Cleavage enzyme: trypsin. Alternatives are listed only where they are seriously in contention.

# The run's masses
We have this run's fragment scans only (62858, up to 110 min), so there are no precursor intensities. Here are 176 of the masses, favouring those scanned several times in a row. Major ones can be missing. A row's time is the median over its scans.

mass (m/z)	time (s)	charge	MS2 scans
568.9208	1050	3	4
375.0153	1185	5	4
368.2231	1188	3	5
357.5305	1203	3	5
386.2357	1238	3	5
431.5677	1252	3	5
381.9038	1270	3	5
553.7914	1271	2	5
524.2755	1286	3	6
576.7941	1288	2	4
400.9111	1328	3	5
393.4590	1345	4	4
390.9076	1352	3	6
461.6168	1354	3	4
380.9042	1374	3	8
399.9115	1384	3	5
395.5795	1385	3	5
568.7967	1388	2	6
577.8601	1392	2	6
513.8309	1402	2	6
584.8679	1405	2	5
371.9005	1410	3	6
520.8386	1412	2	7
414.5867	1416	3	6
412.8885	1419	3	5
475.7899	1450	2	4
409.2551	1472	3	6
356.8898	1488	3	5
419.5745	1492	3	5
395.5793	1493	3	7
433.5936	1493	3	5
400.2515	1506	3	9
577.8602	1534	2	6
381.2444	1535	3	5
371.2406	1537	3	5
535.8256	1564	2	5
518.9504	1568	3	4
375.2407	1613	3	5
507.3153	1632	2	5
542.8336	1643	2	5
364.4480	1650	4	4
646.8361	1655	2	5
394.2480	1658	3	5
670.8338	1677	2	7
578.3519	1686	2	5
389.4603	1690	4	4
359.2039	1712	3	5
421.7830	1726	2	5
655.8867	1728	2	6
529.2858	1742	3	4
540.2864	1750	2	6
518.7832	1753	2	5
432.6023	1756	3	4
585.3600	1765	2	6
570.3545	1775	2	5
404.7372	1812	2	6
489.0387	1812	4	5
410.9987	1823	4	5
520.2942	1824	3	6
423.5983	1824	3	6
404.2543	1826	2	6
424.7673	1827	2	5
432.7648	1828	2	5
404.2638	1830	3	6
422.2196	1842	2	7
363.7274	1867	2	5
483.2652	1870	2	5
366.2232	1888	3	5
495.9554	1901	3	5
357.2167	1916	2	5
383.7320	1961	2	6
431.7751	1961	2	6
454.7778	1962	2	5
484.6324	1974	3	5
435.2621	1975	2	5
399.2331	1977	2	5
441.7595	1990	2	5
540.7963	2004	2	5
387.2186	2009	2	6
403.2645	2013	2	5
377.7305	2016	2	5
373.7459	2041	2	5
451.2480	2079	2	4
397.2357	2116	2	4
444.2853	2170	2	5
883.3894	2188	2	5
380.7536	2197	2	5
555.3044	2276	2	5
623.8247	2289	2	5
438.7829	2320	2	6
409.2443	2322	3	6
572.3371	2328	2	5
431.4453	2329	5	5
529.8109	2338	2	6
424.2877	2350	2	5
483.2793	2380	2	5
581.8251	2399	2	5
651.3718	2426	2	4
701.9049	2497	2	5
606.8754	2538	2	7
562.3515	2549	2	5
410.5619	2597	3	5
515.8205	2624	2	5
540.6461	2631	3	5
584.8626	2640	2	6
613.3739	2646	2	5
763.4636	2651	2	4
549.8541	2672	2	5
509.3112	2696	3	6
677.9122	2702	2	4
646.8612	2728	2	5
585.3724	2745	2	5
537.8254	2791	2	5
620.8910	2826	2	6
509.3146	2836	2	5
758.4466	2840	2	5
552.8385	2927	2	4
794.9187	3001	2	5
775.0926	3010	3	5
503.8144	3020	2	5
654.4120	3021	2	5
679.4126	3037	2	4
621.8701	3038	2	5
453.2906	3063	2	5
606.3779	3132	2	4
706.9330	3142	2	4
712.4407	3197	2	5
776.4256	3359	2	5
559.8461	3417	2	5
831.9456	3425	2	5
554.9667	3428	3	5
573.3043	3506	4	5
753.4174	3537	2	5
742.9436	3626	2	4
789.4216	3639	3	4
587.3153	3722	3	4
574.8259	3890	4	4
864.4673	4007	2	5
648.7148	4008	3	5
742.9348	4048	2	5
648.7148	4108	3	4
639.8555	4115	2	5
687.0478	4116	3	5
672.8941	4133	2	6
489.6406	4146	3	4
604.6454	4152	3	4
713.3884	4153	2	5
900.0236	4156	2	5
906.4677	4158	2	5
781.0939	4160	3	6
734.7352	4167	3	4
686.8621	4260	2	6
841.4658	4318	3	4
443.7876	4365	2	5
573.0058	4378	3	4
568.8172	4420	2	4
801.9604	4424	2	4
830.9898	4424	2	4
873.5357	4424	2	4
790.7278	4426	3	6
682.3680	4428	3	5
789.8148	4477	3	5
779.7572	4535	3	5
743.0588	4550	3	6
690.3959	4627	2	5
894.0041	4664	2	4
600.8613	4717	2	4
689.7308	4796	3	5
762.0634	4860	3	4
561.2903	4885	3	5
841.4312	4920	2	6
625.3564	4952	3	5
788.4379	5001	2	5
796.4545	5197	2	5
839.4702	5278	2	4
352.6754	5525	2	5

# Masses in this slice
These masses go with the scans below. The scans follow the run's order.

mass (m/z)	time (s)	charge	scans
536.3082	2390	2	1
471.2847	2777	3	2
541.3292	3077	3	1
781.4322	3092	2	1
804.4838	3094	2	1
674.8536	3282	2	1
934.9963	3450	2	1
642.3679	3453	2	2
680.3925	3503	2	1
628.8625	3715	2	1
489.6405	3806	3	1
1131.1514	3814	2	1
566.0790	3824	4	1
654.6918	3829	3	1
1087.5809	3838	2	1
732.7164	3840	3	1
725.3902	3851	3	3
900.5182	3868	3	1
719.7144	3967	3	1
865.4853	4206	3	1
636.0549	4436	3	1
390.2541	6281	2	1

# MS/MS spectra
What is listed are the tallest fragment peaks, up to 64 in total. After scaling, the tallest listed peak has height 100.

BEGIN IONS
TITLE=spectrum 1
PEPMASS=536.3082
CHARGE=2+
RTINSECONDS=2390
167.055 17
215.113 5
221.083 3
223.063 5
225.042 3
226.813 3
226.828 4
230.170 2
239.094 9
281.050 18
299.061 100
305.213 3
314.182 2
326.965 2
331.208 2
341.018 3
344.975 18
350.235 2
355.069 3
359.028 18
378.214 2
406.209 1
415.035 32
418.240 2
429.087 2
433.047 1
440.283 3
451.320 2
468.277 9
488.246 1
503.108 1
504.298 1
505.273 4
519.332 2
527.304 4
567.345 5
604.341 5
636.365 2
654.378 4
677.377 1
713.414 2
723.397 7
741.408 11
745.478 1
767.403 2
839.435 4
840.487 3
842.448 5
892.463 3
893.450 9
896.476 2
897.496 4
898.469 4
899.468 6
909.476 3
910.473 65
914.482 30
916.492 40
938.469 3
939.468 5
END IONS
What it could be:
1) [TMTpro]-YVSSVGR (strong, 90%)
Peak identities: {"331.208": "y3 +VGR", "418.240": "y4 +S", "505.273": "y5 +S", "604.341": "y6 +V", "468.277": "b1 +[TMTpro]-Y", "567.345": "b2 +V", "654.378": "b3 +S", "741.408": "b4 +S", "897.496": "b6 +VG", "215.113": "y2-NH3", "314.182": "y3-NH3", "488.246": "y5-NH3", "636.365": "b3-H2O", "723.397": "b4-H2O", "440.283": "a1", "713.414": "a4", "527.304": "p-H2O++", "305.213": "whole tag"}

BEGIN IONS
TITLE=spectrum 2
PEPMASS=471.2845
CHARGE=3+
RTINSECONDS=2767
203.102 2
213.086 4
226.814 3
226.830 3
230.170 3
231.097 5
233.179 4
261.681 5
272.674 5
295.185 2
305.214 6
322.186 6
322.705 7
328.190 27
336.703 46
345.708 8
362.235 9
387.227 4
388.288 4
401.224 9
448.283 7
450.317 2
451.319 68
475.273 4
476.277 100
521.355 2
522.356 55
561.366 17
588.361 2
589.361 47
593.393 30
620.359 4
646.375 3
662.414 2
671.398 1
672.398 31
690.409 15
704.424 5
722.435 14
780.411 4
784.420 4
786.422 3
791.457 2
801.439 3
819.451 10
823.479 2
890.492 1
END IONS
What it could be:
1) [TMTpro]-GNLTEAAK[TMTpro] (very strong, 99%)
Peak identities: {"451.319": "y1 +K[TMTpro]", "522.356": "y2 +A", "261.681": "y2++", "593.393": "y3 +A", "722.435": "y4 +E", "823.479": "y5 +T", "362.235": "b1 +[TMTpro]-G", "476.277": "b2 +N", "589.361": "b3 +L", "690.409": "b4 +T", "819.451": "b5 +E", "890.492": "b6 +A", "704.424": "y4-H2O", "672.398": "b4-H2O", "801.439": "b5-H2O", "448.283": "a2", "561.366": "a3", "662.414": "a4", "791.457": "a5", "203.102": "internal TE-CO", "213.086": "internal TE-H2O", "231.097": "internal TE", "305.214": "whole tag"}

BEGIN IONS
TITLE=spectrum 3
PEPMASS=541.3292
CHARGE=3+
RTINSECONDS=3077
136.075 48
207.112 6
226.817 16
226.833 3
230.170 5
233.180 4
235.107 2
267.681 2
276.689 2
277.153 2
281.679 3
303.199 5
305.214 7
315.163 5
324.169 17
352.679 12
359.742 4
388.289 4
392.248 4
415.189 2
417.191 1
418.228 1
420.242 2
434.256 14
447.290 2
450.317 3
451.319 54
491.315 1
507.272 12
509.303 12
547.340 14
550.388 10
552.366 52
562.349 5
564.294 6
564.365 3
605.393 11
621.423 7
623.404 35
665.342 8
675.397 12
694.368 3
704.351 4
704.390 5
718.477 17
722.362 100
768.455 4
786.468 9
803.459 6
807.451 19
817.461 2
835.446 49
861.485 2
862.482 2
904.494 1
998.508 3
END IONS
What it could be:
1) [TMTpro]-ELQQTPAVK[TMTpro] (very strong, 99%)
Peak identities: {"451.319": "y1 +K[TMTpro]", "550.388": "y2 +V", "621.423": "y3 +A", "718.477": "y4 +P", "359.742": "y4++", "434.256": "b1 +[TMTpro]-E", "547.340": "b2 +L", "675.397": "b3 +Q", "803.459": "b4 +Q", "305.214": "whole tag"}
Probably co-isolated: [TMTpro]-SDGTGLYATK[TMTpro] [z=3] - b2 507.272, y2 552.366, b3 564.294, y3 623.404, b4 665.342, b5 722.362, y4 786.468, b6 835.446, b7 998.508

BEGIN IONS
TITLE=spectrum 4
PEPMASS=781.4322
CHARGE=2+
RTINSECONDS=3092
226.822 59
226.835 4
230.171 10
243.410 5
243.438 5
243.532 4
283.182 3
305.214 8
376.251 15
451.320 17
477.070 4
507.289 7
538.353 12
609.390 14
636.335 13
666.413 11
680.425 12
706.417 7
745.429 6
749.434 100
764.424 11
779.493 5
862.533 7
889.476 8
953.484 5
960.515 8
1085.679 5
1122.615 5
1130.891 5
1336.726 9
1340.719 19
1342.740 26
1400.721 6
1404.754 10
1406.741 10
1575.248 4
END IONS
What it could be:
1) [TMTpro]-AMEM[Oxidation]VAASK[TMTpro] (very strong, 99%)
Peak identities: {"451.320": "y1 +K[TMTpro]", "538.353": "y2 +S", "609.390": "y3 +A", "680.425": "y4 +A", "779.493": "y5 +V", "376.251": "b1 +[TMTpro]-A", "507.289": "b2 +M", "636.335": "b3 +E", "953.484": "b6 +M[Oxidation]VA", "862.533": "y6-CH4SO", "1122.615": "y8-CH4SO", "889.476": "b6-CH4SO", "960.515": "b7-CH4SO", "749.434": "p-CH4SO++", "305.214": "whole tag"}

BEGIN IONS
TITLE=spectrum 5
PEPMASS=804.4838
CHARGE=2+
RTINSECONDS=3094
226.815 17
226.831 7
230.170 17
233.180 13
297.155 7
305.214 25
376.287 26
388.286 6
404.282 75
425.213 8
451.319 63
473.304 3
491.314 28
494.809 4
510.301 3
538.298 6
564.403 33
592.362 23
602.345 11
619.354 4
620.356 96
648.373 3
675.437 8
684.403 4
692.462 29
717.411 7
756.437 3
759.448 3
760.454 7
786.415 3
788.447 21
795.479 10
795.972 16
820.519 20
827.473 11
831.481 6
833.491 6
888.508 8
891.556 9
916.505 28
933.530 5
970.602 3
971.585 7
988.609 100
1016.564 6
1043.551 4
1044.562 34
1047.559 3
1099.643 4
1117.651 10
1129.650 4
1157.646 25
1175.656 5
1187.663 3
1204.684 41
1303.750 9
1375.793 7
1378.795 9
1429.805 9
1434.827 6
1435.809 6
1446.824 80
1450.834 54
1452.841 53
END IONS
What it could be:
1) [TMTpro]-VSEPAQQLK[TMTpro] (very strong, 99%)
Peak identities: {"451.319": "y1 +K[TMTpro]", "564.403": "y2 +L", "692.462": "y3 +Q", "820.519": "y4 +Q", "891.556": "y5 +A", "988.609": "y6 +P", "494.809": "y6++", "1117.651": "y7 +E", "1204.684": "y8 +S", "404.282": "b1 +[TMTpro]-V", "491.314": "b2 +S", "620.356": "b3 +E", "717.411": "b4 +P", "788.447": "b5 +A", "916.505": "b6 +Q", "1044.562": "b7 +Q", "1157.646": "b8 +L", "675.437": "y3-NH3", "971.585": "y6-NH3", "1099.643": "y7-H2O", "1187.663": "y8-NH3", "473.304": "b2-H2O", "602.345": "b3-H2O", "376.287": "a1", "592.362": "a3", "760.454": "a5", "888.508": "a6", "1016.564": "a7", "1129.650": "a8", "795.479": "p-H2O++", "795.972": "p-NH3++", "297.155": "internal PAQ", "425.213": "internal PAQQ", "538.298": "internal PAQQL", "305.214": "whole tag"}

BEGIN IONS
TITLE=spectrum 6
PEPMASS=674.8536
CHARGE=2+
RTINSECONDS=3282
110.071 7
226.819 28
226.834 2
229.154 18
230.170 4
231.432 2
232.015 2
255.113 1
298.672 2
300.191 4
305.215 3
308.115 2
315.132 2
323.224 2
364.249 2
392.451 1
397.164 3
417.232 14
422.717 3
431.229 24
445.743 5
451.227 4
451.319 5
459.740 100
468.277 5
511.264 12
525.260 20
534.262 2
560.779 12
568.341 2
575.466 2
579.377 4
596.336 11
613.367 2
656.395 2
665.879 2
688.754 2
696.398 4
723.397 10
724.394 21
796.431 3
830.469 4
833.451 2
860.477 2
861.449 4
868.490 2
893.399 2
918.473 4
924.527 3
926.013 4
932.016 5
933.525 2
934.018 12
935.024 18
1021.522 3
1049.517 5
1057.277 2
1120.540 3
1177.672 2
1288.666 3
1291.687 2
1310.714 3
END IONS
What it could be:
1) [TMTpro]-YQQHGMAPL (very strong, 99%)
Peak identities: {"229.154": "y2 +PL", "300.191": "y3 +A", "431.229": "y4 +M", "468.277": "b1 +[TMTpro]-Y", "596.336": "b2 +Q", "724.394": "b3 +Q", "861.449": "b4 +H", "918.473": "b5 +G", "459.740": "b5++", "1049.517": "b6 +M", "525.260": "b6++", "1120.540": "b7 +A", "560.779": "b7++", "422.717": "b4-NH3++", "451.227": "b5-NH3++", "568.341": "a2", "696.398": "a3", "833.451": "a4", "1021.522": "a6", "397.164": "internal HGMA", "110.071": "immonium H", "305.215": "whole tag"}

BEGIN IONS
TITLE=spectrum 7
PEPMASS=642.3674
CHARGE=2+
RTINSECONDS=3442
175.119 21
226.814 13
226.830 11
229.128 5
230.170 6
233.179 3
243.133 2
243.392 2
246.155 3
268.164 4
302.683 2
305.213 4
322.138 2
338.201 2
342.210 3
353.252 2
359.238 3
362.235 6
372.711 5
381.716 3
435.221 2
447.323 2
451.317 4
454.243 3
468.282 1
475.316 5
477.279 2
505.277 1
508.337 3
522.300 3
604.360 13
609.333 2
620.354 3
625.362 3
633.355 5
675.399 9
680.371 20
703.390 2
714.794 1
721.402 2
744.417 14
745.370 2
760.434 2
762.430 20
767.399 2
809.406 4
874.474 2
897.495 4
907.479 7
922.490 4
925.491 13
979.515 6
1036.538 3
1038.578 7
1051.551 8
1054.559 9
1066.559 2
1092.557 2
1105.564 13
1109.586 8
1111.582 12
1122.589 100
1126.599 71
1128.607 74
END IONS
What it could be:
1) [TMTpro]-GLEASYLAR (very strong, 99%)
Peak identities: {"175.119": "y1 +R", "246.155": "y2 +A", "359.238": "y3 +L", "522.300": "y4 +Y", "609.333": "y5 +S", "680.371": "y6 +A", "809.406": "y7 +E", "922.490": "y8 +L", "362.235": "b1 +[TMTpro]-G", "475.316": "b2 +L", "604.360": "b3 +E", "675.399": "b4 +A", "762.430": "b5 +S", "925.491": "b6 +Y", "1038.578": "b7 +L", "229.128": "y2-NH3", "342.210": "y3-NH3", "505.277": "y4-NH3", "744.417": "b5-H2O", "907.479": "b6-H2O", "447.323": "a2", "897.495": "a6", "633.355": "p-H2O++", "322.138": "internal ASY", "435.221": "internal ASYL", "305.213": "whole tag"}

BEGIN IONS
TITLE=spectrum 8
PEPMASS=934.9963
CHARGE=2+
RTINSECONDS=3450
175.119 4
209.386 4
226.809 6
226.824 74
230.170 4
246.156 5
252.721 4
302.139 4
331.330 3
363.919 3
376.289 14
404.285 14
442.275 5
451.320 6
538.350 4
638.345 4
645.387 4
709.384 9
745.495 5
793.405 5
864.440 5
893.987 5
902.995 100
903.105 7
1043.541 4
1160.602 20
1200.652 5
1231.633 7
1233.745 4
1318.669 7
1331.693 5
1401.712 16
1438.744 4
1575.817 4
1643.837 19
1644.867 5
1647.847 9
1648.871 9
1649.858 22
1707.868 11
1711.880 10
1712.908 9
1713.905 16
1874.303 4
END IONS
What it could be:
1) [TMTpro]-VM[Oxidation]SAPQLYVGQEAR (strong, 90%)
Peak identities: {"175.119": "y1 +R", "246.156": "y2 +A", "1160.602": "y10", "1231.633": "y11 +A", "1318.669": "y12 +S", "404.285": "b1 +[TMTpro]-V", "638.345": "b3 +M[Oxidation]S", "709.384": "b4 +A", "1401.712": "y13-CH4SO", "645.387": "b4-CH4SO", "376.289": "a1", "902.995": "p-CH4SO++"}

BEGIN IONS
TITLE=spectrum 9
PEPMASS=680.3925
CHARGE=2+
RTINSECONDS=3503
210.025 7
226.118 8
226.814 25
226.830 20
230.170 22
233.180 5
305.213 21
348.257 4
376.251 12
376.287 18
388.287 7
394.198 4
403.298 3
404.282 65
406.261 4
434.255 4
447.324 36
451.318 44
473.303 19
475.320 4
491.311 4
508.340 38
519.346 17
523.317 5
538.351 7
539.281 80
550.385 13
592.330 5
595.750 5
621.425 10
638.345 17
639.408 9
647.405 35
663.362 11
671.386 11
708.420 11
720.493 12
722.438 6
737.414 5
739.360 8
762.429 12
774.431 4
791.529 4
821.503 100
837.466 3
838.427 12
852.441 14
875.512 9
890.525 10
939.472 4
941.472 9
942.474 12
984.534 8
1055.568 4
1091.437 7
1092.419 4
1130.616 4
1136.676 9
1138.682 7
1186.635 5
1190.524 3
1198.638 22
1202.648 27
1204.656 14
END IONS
What it could be:
1) [TMTpro]-AFDVN[Deamidated]GK[TMTpro] (very strong, 99%)
Peak identities: {"451.318": "y1 +K[TMTpro]", "508.340": "y2 +G", "722.438": "y4 +VN[Deamidated]", "837.466": "y5 +D", "984.534": "y6 +F", "376.251": "b1 +[TMTpro]-A", "523.317": "b2 +F", "638.345": "b3 +D", "737.414": "b4 +V", "852.441": "b5 +N[Deamidated]", "491.311": "y2-NH3", "348.257": "a1", "671.386": "p-H2O++", "305.213": "whole tag"}

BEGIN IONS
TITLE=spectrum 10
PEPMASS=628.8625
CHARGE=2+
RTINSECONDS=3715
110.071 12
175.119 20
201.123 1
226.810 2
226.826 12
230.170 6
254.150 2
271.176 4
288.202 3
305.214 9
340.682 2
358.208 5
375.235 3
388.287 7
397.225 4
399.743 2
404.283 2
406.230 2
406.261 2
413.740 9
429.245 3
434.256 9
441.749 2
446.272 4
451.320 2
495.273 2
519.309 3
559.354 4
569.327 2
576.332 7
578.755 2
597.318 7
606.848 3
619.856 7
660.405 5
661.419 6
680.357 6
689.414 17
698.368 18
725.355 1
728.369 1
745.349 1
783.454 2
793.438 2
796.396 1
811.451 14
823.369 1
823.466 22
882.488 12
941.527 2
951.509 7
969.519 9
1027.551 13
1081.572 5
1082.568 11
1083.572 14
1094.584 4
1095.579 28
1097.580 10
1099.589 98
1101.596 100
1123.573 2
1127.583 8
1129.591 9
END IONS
What it could be:
1) [TMTpro]-EYTLASLR (very strong, 99%)
Peak identities: {"175.119": "y1 +R", "288.202": "y2 +L", "375.235": "y3 +S", "446.272": "y4 +A", "559.354": "y5 +L", "660.405": "y6 +T", "823.466": "y7 +Y", "434.256": "b1 +[TMTpro]-E", "597.318": "b2 +Y", "698.368": "b3 +T", "811.451": "b4 +L", "882.488": "b5 +A", "969.519": "b6 +S", "271.176": "y2-NH3", "358.208": "y3-NH3", "429.245": "y4-NH3", "680.357": "b3-H2O", "793.438": "b4-H2O", "951.509": "b6-H2O", "406.261": "a1", "569.327": "a2", "783.454": "a4", "941.527": "a6", "619.856": "p-H2O++", "305.214": "whole tag"}

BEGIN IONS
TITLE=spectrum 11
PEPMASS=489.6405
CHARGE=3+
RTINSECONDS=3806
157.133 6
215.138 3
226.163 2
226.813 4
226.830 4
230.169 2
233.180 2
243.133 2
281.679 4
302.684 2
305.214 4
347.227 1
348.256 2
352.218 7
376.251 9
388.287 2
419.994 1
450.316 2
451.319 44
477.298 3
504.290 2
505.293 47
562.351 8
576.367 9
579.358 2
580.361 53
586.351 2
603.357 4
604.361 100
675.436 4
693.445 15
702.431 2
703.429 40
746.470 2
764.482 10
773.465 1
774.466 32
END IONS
What it could be:
1) [TMTpro]-AEVVALEK[TMTpro] (very strong, 99%)
Peak identities: {"451.319": "y1 +K[TMTpro]", "226.163": "y1++", "580.361": "y2 +E", "693.445": "y3 +L", "347.227": "y3++", "764.482": "y4 +A", "376.251": "b1 +[TMTpro]-A", "505.293": "b2 +E", "604.361": "b3 +V", "703.429": "b4 +V", "774.466": "b5 +A", "562.351": "y2-H2O", "281.679": "y2-H2O++", "675.436": "y3-H2O", "746.470": "y4-H2O", "586.351": "b3-H2O", "348.256": "a1", "477.298": "a2", "576.367": "a3", "215.138": "internal LE-CO", "243.133": "internal LE", "305.214": "whole tag"}

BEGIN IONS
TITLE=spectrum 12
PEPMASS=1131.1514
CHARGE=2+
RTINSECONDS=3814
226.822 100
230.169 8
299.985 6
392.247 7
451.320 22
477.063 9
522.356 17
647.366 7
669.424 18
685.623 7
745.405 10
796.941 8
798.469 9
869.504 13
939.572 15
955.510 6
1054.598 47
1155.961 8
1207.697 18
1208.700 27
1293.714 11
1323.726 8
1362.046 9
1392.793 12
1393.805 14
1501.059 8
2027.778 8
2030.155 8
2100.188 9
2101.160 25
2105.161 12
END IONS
What it could be:
1) [TMTpro]-SK[TMTpro]DDPAAVAEFAK[TMTpro] (very strong, 99%)
Peak identities: {"451.320": "y1 +K[TMTpro]", "522.356": "y2 +A", "669.424": "y3 +F", "798.469": "y4 +E", "869.504": "y5 +A", "1207.697": "y9", "392.247": "b1 +[TMTpro]-S", "939.572": "b3 +K[TMTpro]D", "1054.598": "b4 +D", "1293.714": "b7 +PAA", "647.366": "b7++", "1392.793": "b8 +V", "796.941": "b10++ +AE", "1393.805": "b8 M+1"}

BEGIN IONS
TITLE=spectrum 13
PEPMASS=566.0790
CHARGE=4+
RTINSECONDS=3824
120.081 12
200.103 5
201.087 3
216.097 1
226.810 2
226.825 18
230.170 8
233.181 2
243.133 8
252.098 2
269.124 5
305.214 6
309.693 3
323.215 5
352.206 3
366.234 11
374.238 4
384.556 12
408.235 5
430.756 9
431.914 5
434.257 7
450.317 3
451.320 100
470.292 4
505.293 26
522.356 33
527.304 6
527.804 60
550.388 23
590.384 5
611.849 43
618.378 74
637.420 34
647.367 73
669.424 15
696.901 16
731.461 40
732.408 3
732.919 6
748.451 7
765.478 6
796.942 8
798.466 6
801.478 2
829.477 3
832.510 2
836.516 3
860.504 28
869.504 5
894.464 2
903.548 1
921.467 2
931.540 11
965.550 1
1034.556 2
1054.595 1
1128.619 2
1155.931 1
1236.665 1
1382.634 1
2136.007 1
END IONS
The same neutral mass as scan 12, at another charge and at about the same time. The peaks in common include scan 12's b4, b7++, b10++, y1, y2, y3, y4 and y5.
What it could be:
1) [TMTpro]-SK[TMTpro]DDPAAVAEFAK[TMTpro] (very strong, 99%)
Peak identities: {"451.320": "y1 +K[TMTpro]", "522.356": "y2 +A", "669.424": "y3 +F", "798.466": "y4 +E", "869.504": "y5 +A", "470.292": "b3++ +[TMTpro]-SK[TMTpro]D", "1054.595": "b4 +D", "527.804": "b4++", "611.849": "b6++ +PA", "647.367": "b7++ +A", "696.901": "b8++ +V", "796.942": "b10++ +AE", "201.087": "internal AE", "120.081": "immonium F", "305.214": "whole tag"}
Probably co-isolated: [TMTpro]-EAILEAQSVK[TMTpro] [z=3] - b2 505.293, y2 550.388, b3 618.378, y3 637.420, b4 731.461, y4 765.478, y5 836.516, b5 860.504, b6 931.540

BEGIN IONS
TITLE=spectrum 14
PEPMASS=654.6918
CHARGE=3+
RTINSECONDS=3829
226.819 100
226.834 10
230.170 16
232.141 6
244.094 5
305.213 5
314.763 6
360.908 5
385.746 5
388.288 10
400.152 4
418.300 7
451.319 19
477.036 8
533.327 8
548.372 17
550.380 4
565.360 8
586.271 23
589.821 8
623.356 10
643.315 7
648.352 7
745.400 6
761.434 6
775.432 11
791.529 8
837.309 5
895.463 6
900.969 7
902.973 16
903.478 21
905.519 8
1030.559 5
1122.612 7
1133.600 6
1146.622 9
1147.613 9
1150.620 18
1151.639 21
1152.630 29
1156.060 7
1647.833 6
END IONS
What it could be: no peptide assigned

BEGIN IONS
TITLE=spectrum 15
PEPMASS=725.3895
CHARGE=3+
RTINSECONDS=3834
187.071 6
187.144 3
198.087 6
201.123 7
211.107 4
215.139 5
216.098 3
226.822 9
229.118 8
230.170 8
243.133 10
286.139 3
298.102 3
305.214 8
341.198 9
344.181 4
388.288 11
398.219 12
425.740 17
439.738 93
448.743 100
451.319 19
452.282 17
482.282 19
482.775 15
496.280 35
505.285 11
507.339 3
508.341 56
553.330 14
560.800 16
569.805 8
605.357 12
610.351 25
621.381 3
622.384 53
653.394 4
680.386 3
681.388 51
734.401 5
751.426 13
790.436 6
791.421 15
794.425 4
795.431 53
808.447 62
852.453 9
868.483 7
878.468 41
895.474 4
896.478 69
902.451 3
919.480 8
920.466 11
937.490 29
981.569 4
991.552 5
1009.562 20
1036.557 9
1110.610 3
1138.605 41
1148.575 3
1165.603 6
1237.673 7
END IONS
What it could be:
1) [TMTpro]-FTGANTLEVEGENGK[TMTpro] (very strong, 99%)
Peak identities: {"451.319": "y1 +K[TMTpro]", "508.341": "y2 +G", "622.384": "y3 +N", "751.426": "y4 +E", "808.447": "y5 +G", "937.490": "y6 +E", "1036.557": "y7 +V", "1165.603": "y8 +E", "452.282": "b1 +[TMTpro]-F", "553.330": "b2 +T", "610.351": "b3 +G", "681.388": "b4 +A", "795.431": "b5 +N", "896.478": "b6 +T", "1009.562": "b7 +L", "1138.605": "b8 +E", "1237.673": "b9 +V", "605.357": "y3-NH3", "734.401": "y4-NH3", "790.436": "y5-H2O", "791.421": "y5-NH3", "919.480": "y6-H2O", "920.466": "y6-NH3", "1148.575": "y8-NH3", "878.468": "b6-H2O", "991.552": "b7-H2O", "653.394": "a4", "868.483": "a6", "981.569": "a7", "1110.610": "a8", "187.071": "internal EG", "187.144": "internal TL-CO", "198.087": "internal NT-H2O", "201.123": "internal EV-CO", "211.107": "internal EV-H2O", "215.139": "internal TL", "216.098": "internal NT", "229.118": "internal EV", "243.133": "internal LE", "286.139": "internal VEG", "344.181": "internal TLE", "305.214": "whole tag"}

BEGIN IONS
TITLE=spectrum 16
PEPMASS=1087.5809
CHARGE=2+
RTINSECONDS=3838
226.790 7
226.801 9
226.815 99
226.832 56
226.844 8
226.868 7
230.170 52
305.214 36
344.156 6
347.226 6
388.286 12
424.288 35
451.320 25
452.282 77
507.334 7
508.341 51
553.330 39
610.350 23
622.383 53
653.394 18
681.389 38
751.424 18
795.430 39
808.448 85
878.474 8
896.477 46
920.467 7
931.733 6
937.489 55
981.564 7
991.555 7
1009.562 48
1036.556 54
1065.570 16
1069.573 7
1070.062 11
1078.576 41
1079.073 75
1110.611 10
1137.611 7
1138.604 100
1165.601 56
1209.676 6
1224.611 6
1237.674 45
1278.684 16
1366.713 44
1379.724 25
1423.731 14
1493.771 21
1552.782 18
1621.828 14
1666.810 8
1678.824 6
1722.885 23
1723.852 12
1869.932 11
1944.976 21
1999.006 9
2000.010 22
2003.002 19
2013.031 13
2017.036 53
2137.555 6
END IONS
Same neutral mass as scan 15, in a different charge state and at about the same time. Shared peaks include that scan's y1, y2, y3, y4, y5, y6, y7 and y8.
What it could be:
1) [TMTpro]-FTGANTLEVEGENGK[TMTpro] (very strong, 99%)
Peak identities: {"451.320": "y1 +K[TMTpro]", "508.341": "y2 +G", "622.383": "y3 +N", "751.424": "y4 +E", "808.448": "y5 +G", "937.489": "y6 +E", "1036.556": "y7 +V", "1165.601": "y8 +E", "1278.684": "y9 +L", "1379.724": "y10 +T", "1493.771": "y11 +N", "1621.828": "y13 +GA", "1722.885": "y14 +T", "452.282": "b1 +[TMTpro]-F", "553.330": "b2 +T", "610.350": "b3 +G", "681.389": "b4 +A", "795.430": "b5 +N", "896.477": "b6 +T", "1009.562": "b7 +L", "1138.604": "b8 +E", "1237.674": "b9 +V", "1366.713": "b10 +E", "1423.731": "b11 +G", "1552.782": "b12 +E", "1666.810": "b13 +N", "1723.852": "b14 +G", "920.467": "y6-NH3", "878.474": "b6-H2O", "991.555": "b7-H2O", "424.288": "a1", "653.394": "a4", "981.564": "a7", "1110.611": "a8", "1209.676": "a9", "1078.576": "p-H2O++", "1079.073": "p-NH3++", "344.156": "internal TGAN", "305.214": "whole tag"}

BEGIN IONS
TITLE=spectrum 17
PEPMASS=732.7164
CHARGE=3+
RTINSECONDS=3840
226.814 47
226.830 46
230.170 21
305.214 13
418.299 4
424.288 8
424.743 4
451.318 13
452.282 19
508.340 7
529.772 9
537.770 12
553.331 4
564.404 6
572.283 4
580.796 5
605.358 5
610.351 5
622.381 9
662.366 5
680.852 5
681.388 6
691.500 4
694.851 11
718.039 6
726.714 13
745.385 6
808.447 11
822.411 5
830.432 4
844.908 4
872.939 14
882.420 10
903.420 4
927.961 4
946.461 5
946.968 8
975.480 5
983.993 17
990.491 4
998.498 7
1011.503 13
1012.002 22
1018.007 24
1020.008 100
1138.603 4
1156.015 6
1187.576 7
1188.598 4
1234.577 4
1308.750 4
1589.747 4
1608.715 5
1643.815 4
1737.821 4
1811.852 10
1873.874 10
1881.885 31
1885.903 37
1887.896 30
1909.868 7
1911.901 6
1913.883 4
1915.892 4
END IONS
Compared with scan 16, the neutral mass is about 21.98 Da heavier. Shared peaks include that scan's b2, b3, b4, b8, y1, y2, y3 and y5. Moved by the same mass: that scan's y8 to 1187.576, y13 to 1643.815.
What it could be:
1) [TMTpro]-FTGANTLEVEGENGK[TMTpro] plus a sodium ion in place of a proton (+21.982 Da), site not determined (strong, 90%)
Peak identities: {"451.318": "y1 +K[TMTpro]", "508.340": "y2 +G", "622.381": "y3 +N", "808.447": "y5 +GE", "529.772": "y7++ +VE[Cation:Na]", "1187.576": "y8 +E", "1643.815": "y13", "822.411": "y13++", "872.939": "y14++ +T", "452.282": "b1 +[TMTpro]-F", "553.331": "b2 +T", "610.351": "b3 +G", "681.388": "b4 +A", "1138.603": "b8", "605.358": "y3-NH3", "424.288": "a1", "726.714": "p-H2O+++", "305.214": "whole tag"}

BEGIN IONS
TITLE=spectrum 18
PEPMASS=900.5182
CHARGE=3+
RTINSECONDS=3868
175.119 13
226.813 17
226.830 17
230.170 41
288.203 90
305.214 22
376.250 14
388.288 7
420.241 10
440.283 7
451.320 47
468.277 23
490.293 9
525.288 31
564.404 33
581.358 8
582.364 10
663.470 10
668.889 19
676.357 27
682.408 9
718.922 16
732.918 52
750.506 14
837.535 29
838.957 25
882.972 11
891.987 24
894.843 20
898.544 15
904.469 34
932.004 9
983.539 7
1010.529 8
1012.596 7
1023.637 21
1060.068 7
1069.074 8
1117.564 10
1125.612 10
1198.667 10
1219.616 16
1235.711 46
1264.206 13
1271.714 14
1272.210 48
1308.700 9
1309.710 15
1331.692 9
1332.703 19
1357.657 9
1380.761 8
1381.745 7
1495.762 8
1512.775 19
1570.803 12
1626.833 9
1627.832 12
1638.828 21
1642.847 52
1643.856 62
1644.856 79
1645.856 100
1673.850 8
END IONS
What it could be:
1) [TMTpro]-ANADLDK[TMTpro]QPDSVSSVLK[TMTpro] (very strong, 99%)
Peak identities: {"451.320": "y1 +K[TMTpro]", "564.404": "y2 +L", "663.470": "y3 +V", "750.506": "y4 +S", "837.535": "y5 +S", "1023.637": "y7 +SV", "1235.711": "y9 +PD", "898.544": "y11++ +K[TMTpro]Q", "1012.596": "y13++ +LD", "376.250": "b1 +[TMTpro]-A", "490.293": "b2 +N", "676.357": "b4 +AD", "904.469": "b6 +LD", "668.889": "b7++ +K[TMTpro]", "732.918": "b8++ +Q", "838.957": "b10++ +PD", "932.004": "b12++ +SV", "1010.529": "b14-NH3++", "1060.068": "b15-NH3++", "894.843": "p-NH3+++", "305.214": "whole tag"}

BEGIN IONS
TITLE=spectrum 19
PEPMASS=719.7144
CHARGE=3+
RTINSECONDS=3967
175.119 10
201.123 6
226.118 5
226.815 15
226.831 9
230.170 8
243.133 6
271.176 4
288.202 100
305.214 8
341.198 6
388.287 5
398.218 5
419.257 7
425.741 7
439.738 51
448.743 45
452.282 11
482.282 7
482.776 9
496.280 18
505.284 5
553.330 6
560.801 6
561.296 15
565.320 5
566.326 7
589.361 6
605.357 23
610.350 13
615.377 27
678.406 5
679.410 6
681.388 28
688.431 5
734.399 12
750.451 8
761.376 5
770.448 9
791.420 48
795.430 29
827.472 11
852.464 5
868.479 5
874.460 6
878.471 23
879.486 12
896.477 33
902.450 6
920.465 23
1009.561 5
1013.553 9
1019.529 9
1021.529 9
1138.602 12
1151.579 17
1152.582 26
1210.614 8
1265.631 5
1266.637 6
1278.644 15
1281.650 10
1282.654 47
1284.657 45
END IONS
Compared with scan 15, the neutral mass is about 17.03 Da lighter. Recurring here: scan 15's b1, b2, b3, b4, b5, b6, b7 and b8. Shifted by that mass: scan 15's y3 to 605.357, y4 to 734.399, y5 to 791.420, y6 to 920.465, y7 to 1019.529.
What it could be:
1) [TMTpro]-FTGANTLEVEGEN[Ammonia-loss]GK[TMTpro] (moderate, 75%)
Peak identities: {"605.357": "y3 +N[Ammonia-loss]GK[TMTpro]", "734.399": "y4 +E", "791.420": "y5 +G", "920.465": "y6 +E", "1019.529": "y7 +V", "452.282": "b1 +[TMTpro]-F", "553.330": "b2 +T", "610.350": "b3 +G", "681.388": "b4 +A", "795.430": "b5 +N", "896.477": "b6 +T", "1009.561": "b7 +L", "1138.602": "b8 +E", "902.450": "y6-H2O", "878.471": "b6-H2O", "868.479": "a6", "305.214": "whole tag"}

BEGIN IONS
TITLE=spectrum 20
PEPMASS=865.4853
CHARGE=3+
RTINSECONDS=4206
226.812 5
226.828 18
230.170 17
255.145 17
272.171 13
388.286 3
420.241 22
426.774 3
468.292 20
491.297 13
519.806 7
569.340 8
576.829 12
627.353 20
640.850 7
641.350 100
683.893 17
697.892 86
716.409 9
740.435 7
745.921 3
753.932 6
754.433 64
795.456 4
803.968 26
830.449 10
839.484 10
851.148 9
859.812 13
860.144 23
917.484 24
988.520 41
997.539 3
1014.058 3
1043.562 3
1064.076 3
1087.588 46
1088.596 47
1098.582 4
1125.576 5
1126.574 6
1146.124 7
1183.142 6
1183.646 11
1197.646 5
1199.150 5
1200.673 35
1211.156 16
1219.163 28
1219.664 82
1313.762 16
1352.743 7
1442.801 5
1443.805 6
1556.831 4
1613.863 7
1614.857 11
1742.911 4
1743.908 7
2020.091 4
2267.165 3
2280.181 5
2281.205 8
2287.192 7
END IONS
What it could be:
1) [TMTpro]-DK[TMTpro]EGNEIIVASNFTPVPR (very strong, 99%)
Peak identities: {"272.171": "y2 +PR", "468.292": "y4 +PV", "569.340": "y5 +T", "716.409": "y6 +F", "830.449": "y7 +N", "917.484": "y8 +S", "988.520": "y9 +A", "1087.588": "y10 +V", "1200.673": "y11 +I", "1313.762": "y12 +I", "1442.801": "y13 +E", "1556.831": "y14 +N", "1613.863": "y15 +G", "1742.911": "y16 +E", "420.241": "b1 +[TMTpro]-D", "426.774": "b2++ +K[TMTpro]", "491.297": "b3++ +E", "519.806": "b4++ +G", "576.829": "b5++ +N", "641.350": "b6++ +E", "697.892": "b7++ +I", "754.433": "b8++ +I", "803.968": "b9++ +V", "839.484": "b10++ +A", "1064.076": "b14++", "255.145": "y2-NH3", "1183.646": "y11-NH3", "745.921": "b8-NH3++", "795.456": "b9-NH3++", "859.812": "p-NH3+++", "860.144": "p-NH3+++ M+1", "1088.596": "y10 M+1", "1443.805": "y13 M+1", "1614.857": "y15 M+1", "1743.908": "y16 M+1"}

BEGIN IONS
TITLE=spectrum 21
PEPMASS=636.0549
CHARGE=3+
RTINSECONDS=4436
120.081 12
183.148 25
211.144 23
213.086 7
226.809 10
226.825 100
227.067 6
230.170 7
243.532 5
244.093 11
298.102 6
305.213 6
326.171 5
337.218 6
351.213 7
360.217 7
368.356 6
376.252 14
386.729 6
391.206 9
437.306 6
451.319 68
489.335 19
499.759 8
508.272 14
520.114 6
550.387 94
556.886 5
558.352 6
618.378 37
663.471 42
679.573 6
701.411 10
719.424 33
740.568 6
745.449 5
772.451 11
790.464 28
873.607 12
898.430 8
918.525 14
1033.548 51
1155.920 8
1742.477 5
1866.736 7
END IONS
What it could be:
1) [TMTpro]-ALETAQDPLIVK[TMTpro] (very strong, 99%)
Peak identities: {"451.319": "y1 +K[TMTpro]", "550.387": "y2 +V", "663.471": "y3 +I", "873.607": "y5 +PL", "437.306": "y5++", "376.252": "b1 +[TMTpro]-A", "489.335": "b2 +L", "618.378": "b3 +E", "719.424": "b4 +T", "790.464": "b5 +A", "918.525": "b6 +Q", "1033.548": "b7 +D", "701.411": "b4-H2O", "772.451": "b5-H2O", "183.148": "internal PL-CO", "211.144": "internal PL", "213.086": "internal DP", "244.093": "internal QD", "326.171": "internal DPL", "305.213": "whole tag"}

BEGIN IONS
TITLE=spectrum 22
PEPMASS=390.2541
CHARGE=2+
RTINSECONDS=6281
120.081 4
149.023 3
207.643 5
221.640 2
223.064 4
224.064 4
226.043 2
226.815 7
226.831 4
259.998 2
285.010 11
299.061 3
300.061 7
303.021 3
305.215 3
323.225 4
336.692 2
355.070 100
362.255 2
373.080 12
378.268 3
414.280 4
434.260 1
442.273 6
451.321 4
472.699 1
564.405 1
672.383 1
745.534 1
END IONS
What it could be: unknown

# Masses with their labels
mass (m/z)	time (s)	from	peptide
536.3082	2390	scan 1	[TMTpro]-YVSSVGR
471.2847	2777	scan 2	[TMTpro]-GNLTEAAK[TMTpro]
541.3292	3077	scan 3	[TMTpro]-ELQQTPAVK[TMTpro]
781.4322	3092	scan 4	[TMTpro]-AMEM[Oxidation]VAASK[TMTpro]
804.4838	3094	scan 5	[TMTpro]-VSEPAQQLK[TMTpro]
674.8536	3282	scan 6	[TMTpro]-YQQHGMAPL
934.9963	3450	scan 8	[TMTpro]-VM[Oxidation]SAPQLYVGQEAR
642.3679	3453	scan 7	[TMTpro]-GLEASYLAR
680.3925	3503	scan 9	[TMTpro]-AFDVN[Deamidated]GK[TMTpro]
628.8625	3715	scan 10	[TMTpro]-EYTLASLR
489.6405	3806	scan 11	[TMTpro]-AEVVALEK[TMTpro]
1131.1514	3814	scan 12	[TMTpro]-SK[TMTpro]DDPAAVAEFAK[TMTpro]
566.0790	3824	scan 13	[TMTpro]-SK[TMTpro]DDPAAVAEFAK[TMTpro]
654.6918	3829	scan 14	no label
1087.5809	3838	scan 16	[TMTpro]-FTGANTLEVEGENGK[TMTpro]
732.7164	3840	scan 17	[TMTpro]-FTGANTLEVEGENGK[TMTpro] plus a sodium ion in place of a proton (+21.982 Da), site not determined
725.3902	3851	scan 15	[TMTpro]-FTGANTLEVEGENGK[TMTpro]
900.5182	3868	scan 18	[TMTpro]-ANADLDK[TMTpro]QPDSVSSVLK[TMTpro]
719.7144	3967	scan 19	[TMTpro]-FTGANTLEVEGEN[Ammonia-loss]GK[TMTpro] (uncertain)
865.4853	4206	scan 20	[TMTpro]-DK[TMTpro]EGNEIIVASNFTPVPR
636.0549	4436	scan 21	[TMTpro]-ALETAQDPLIVK[TMTpro]
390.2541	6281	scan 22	no label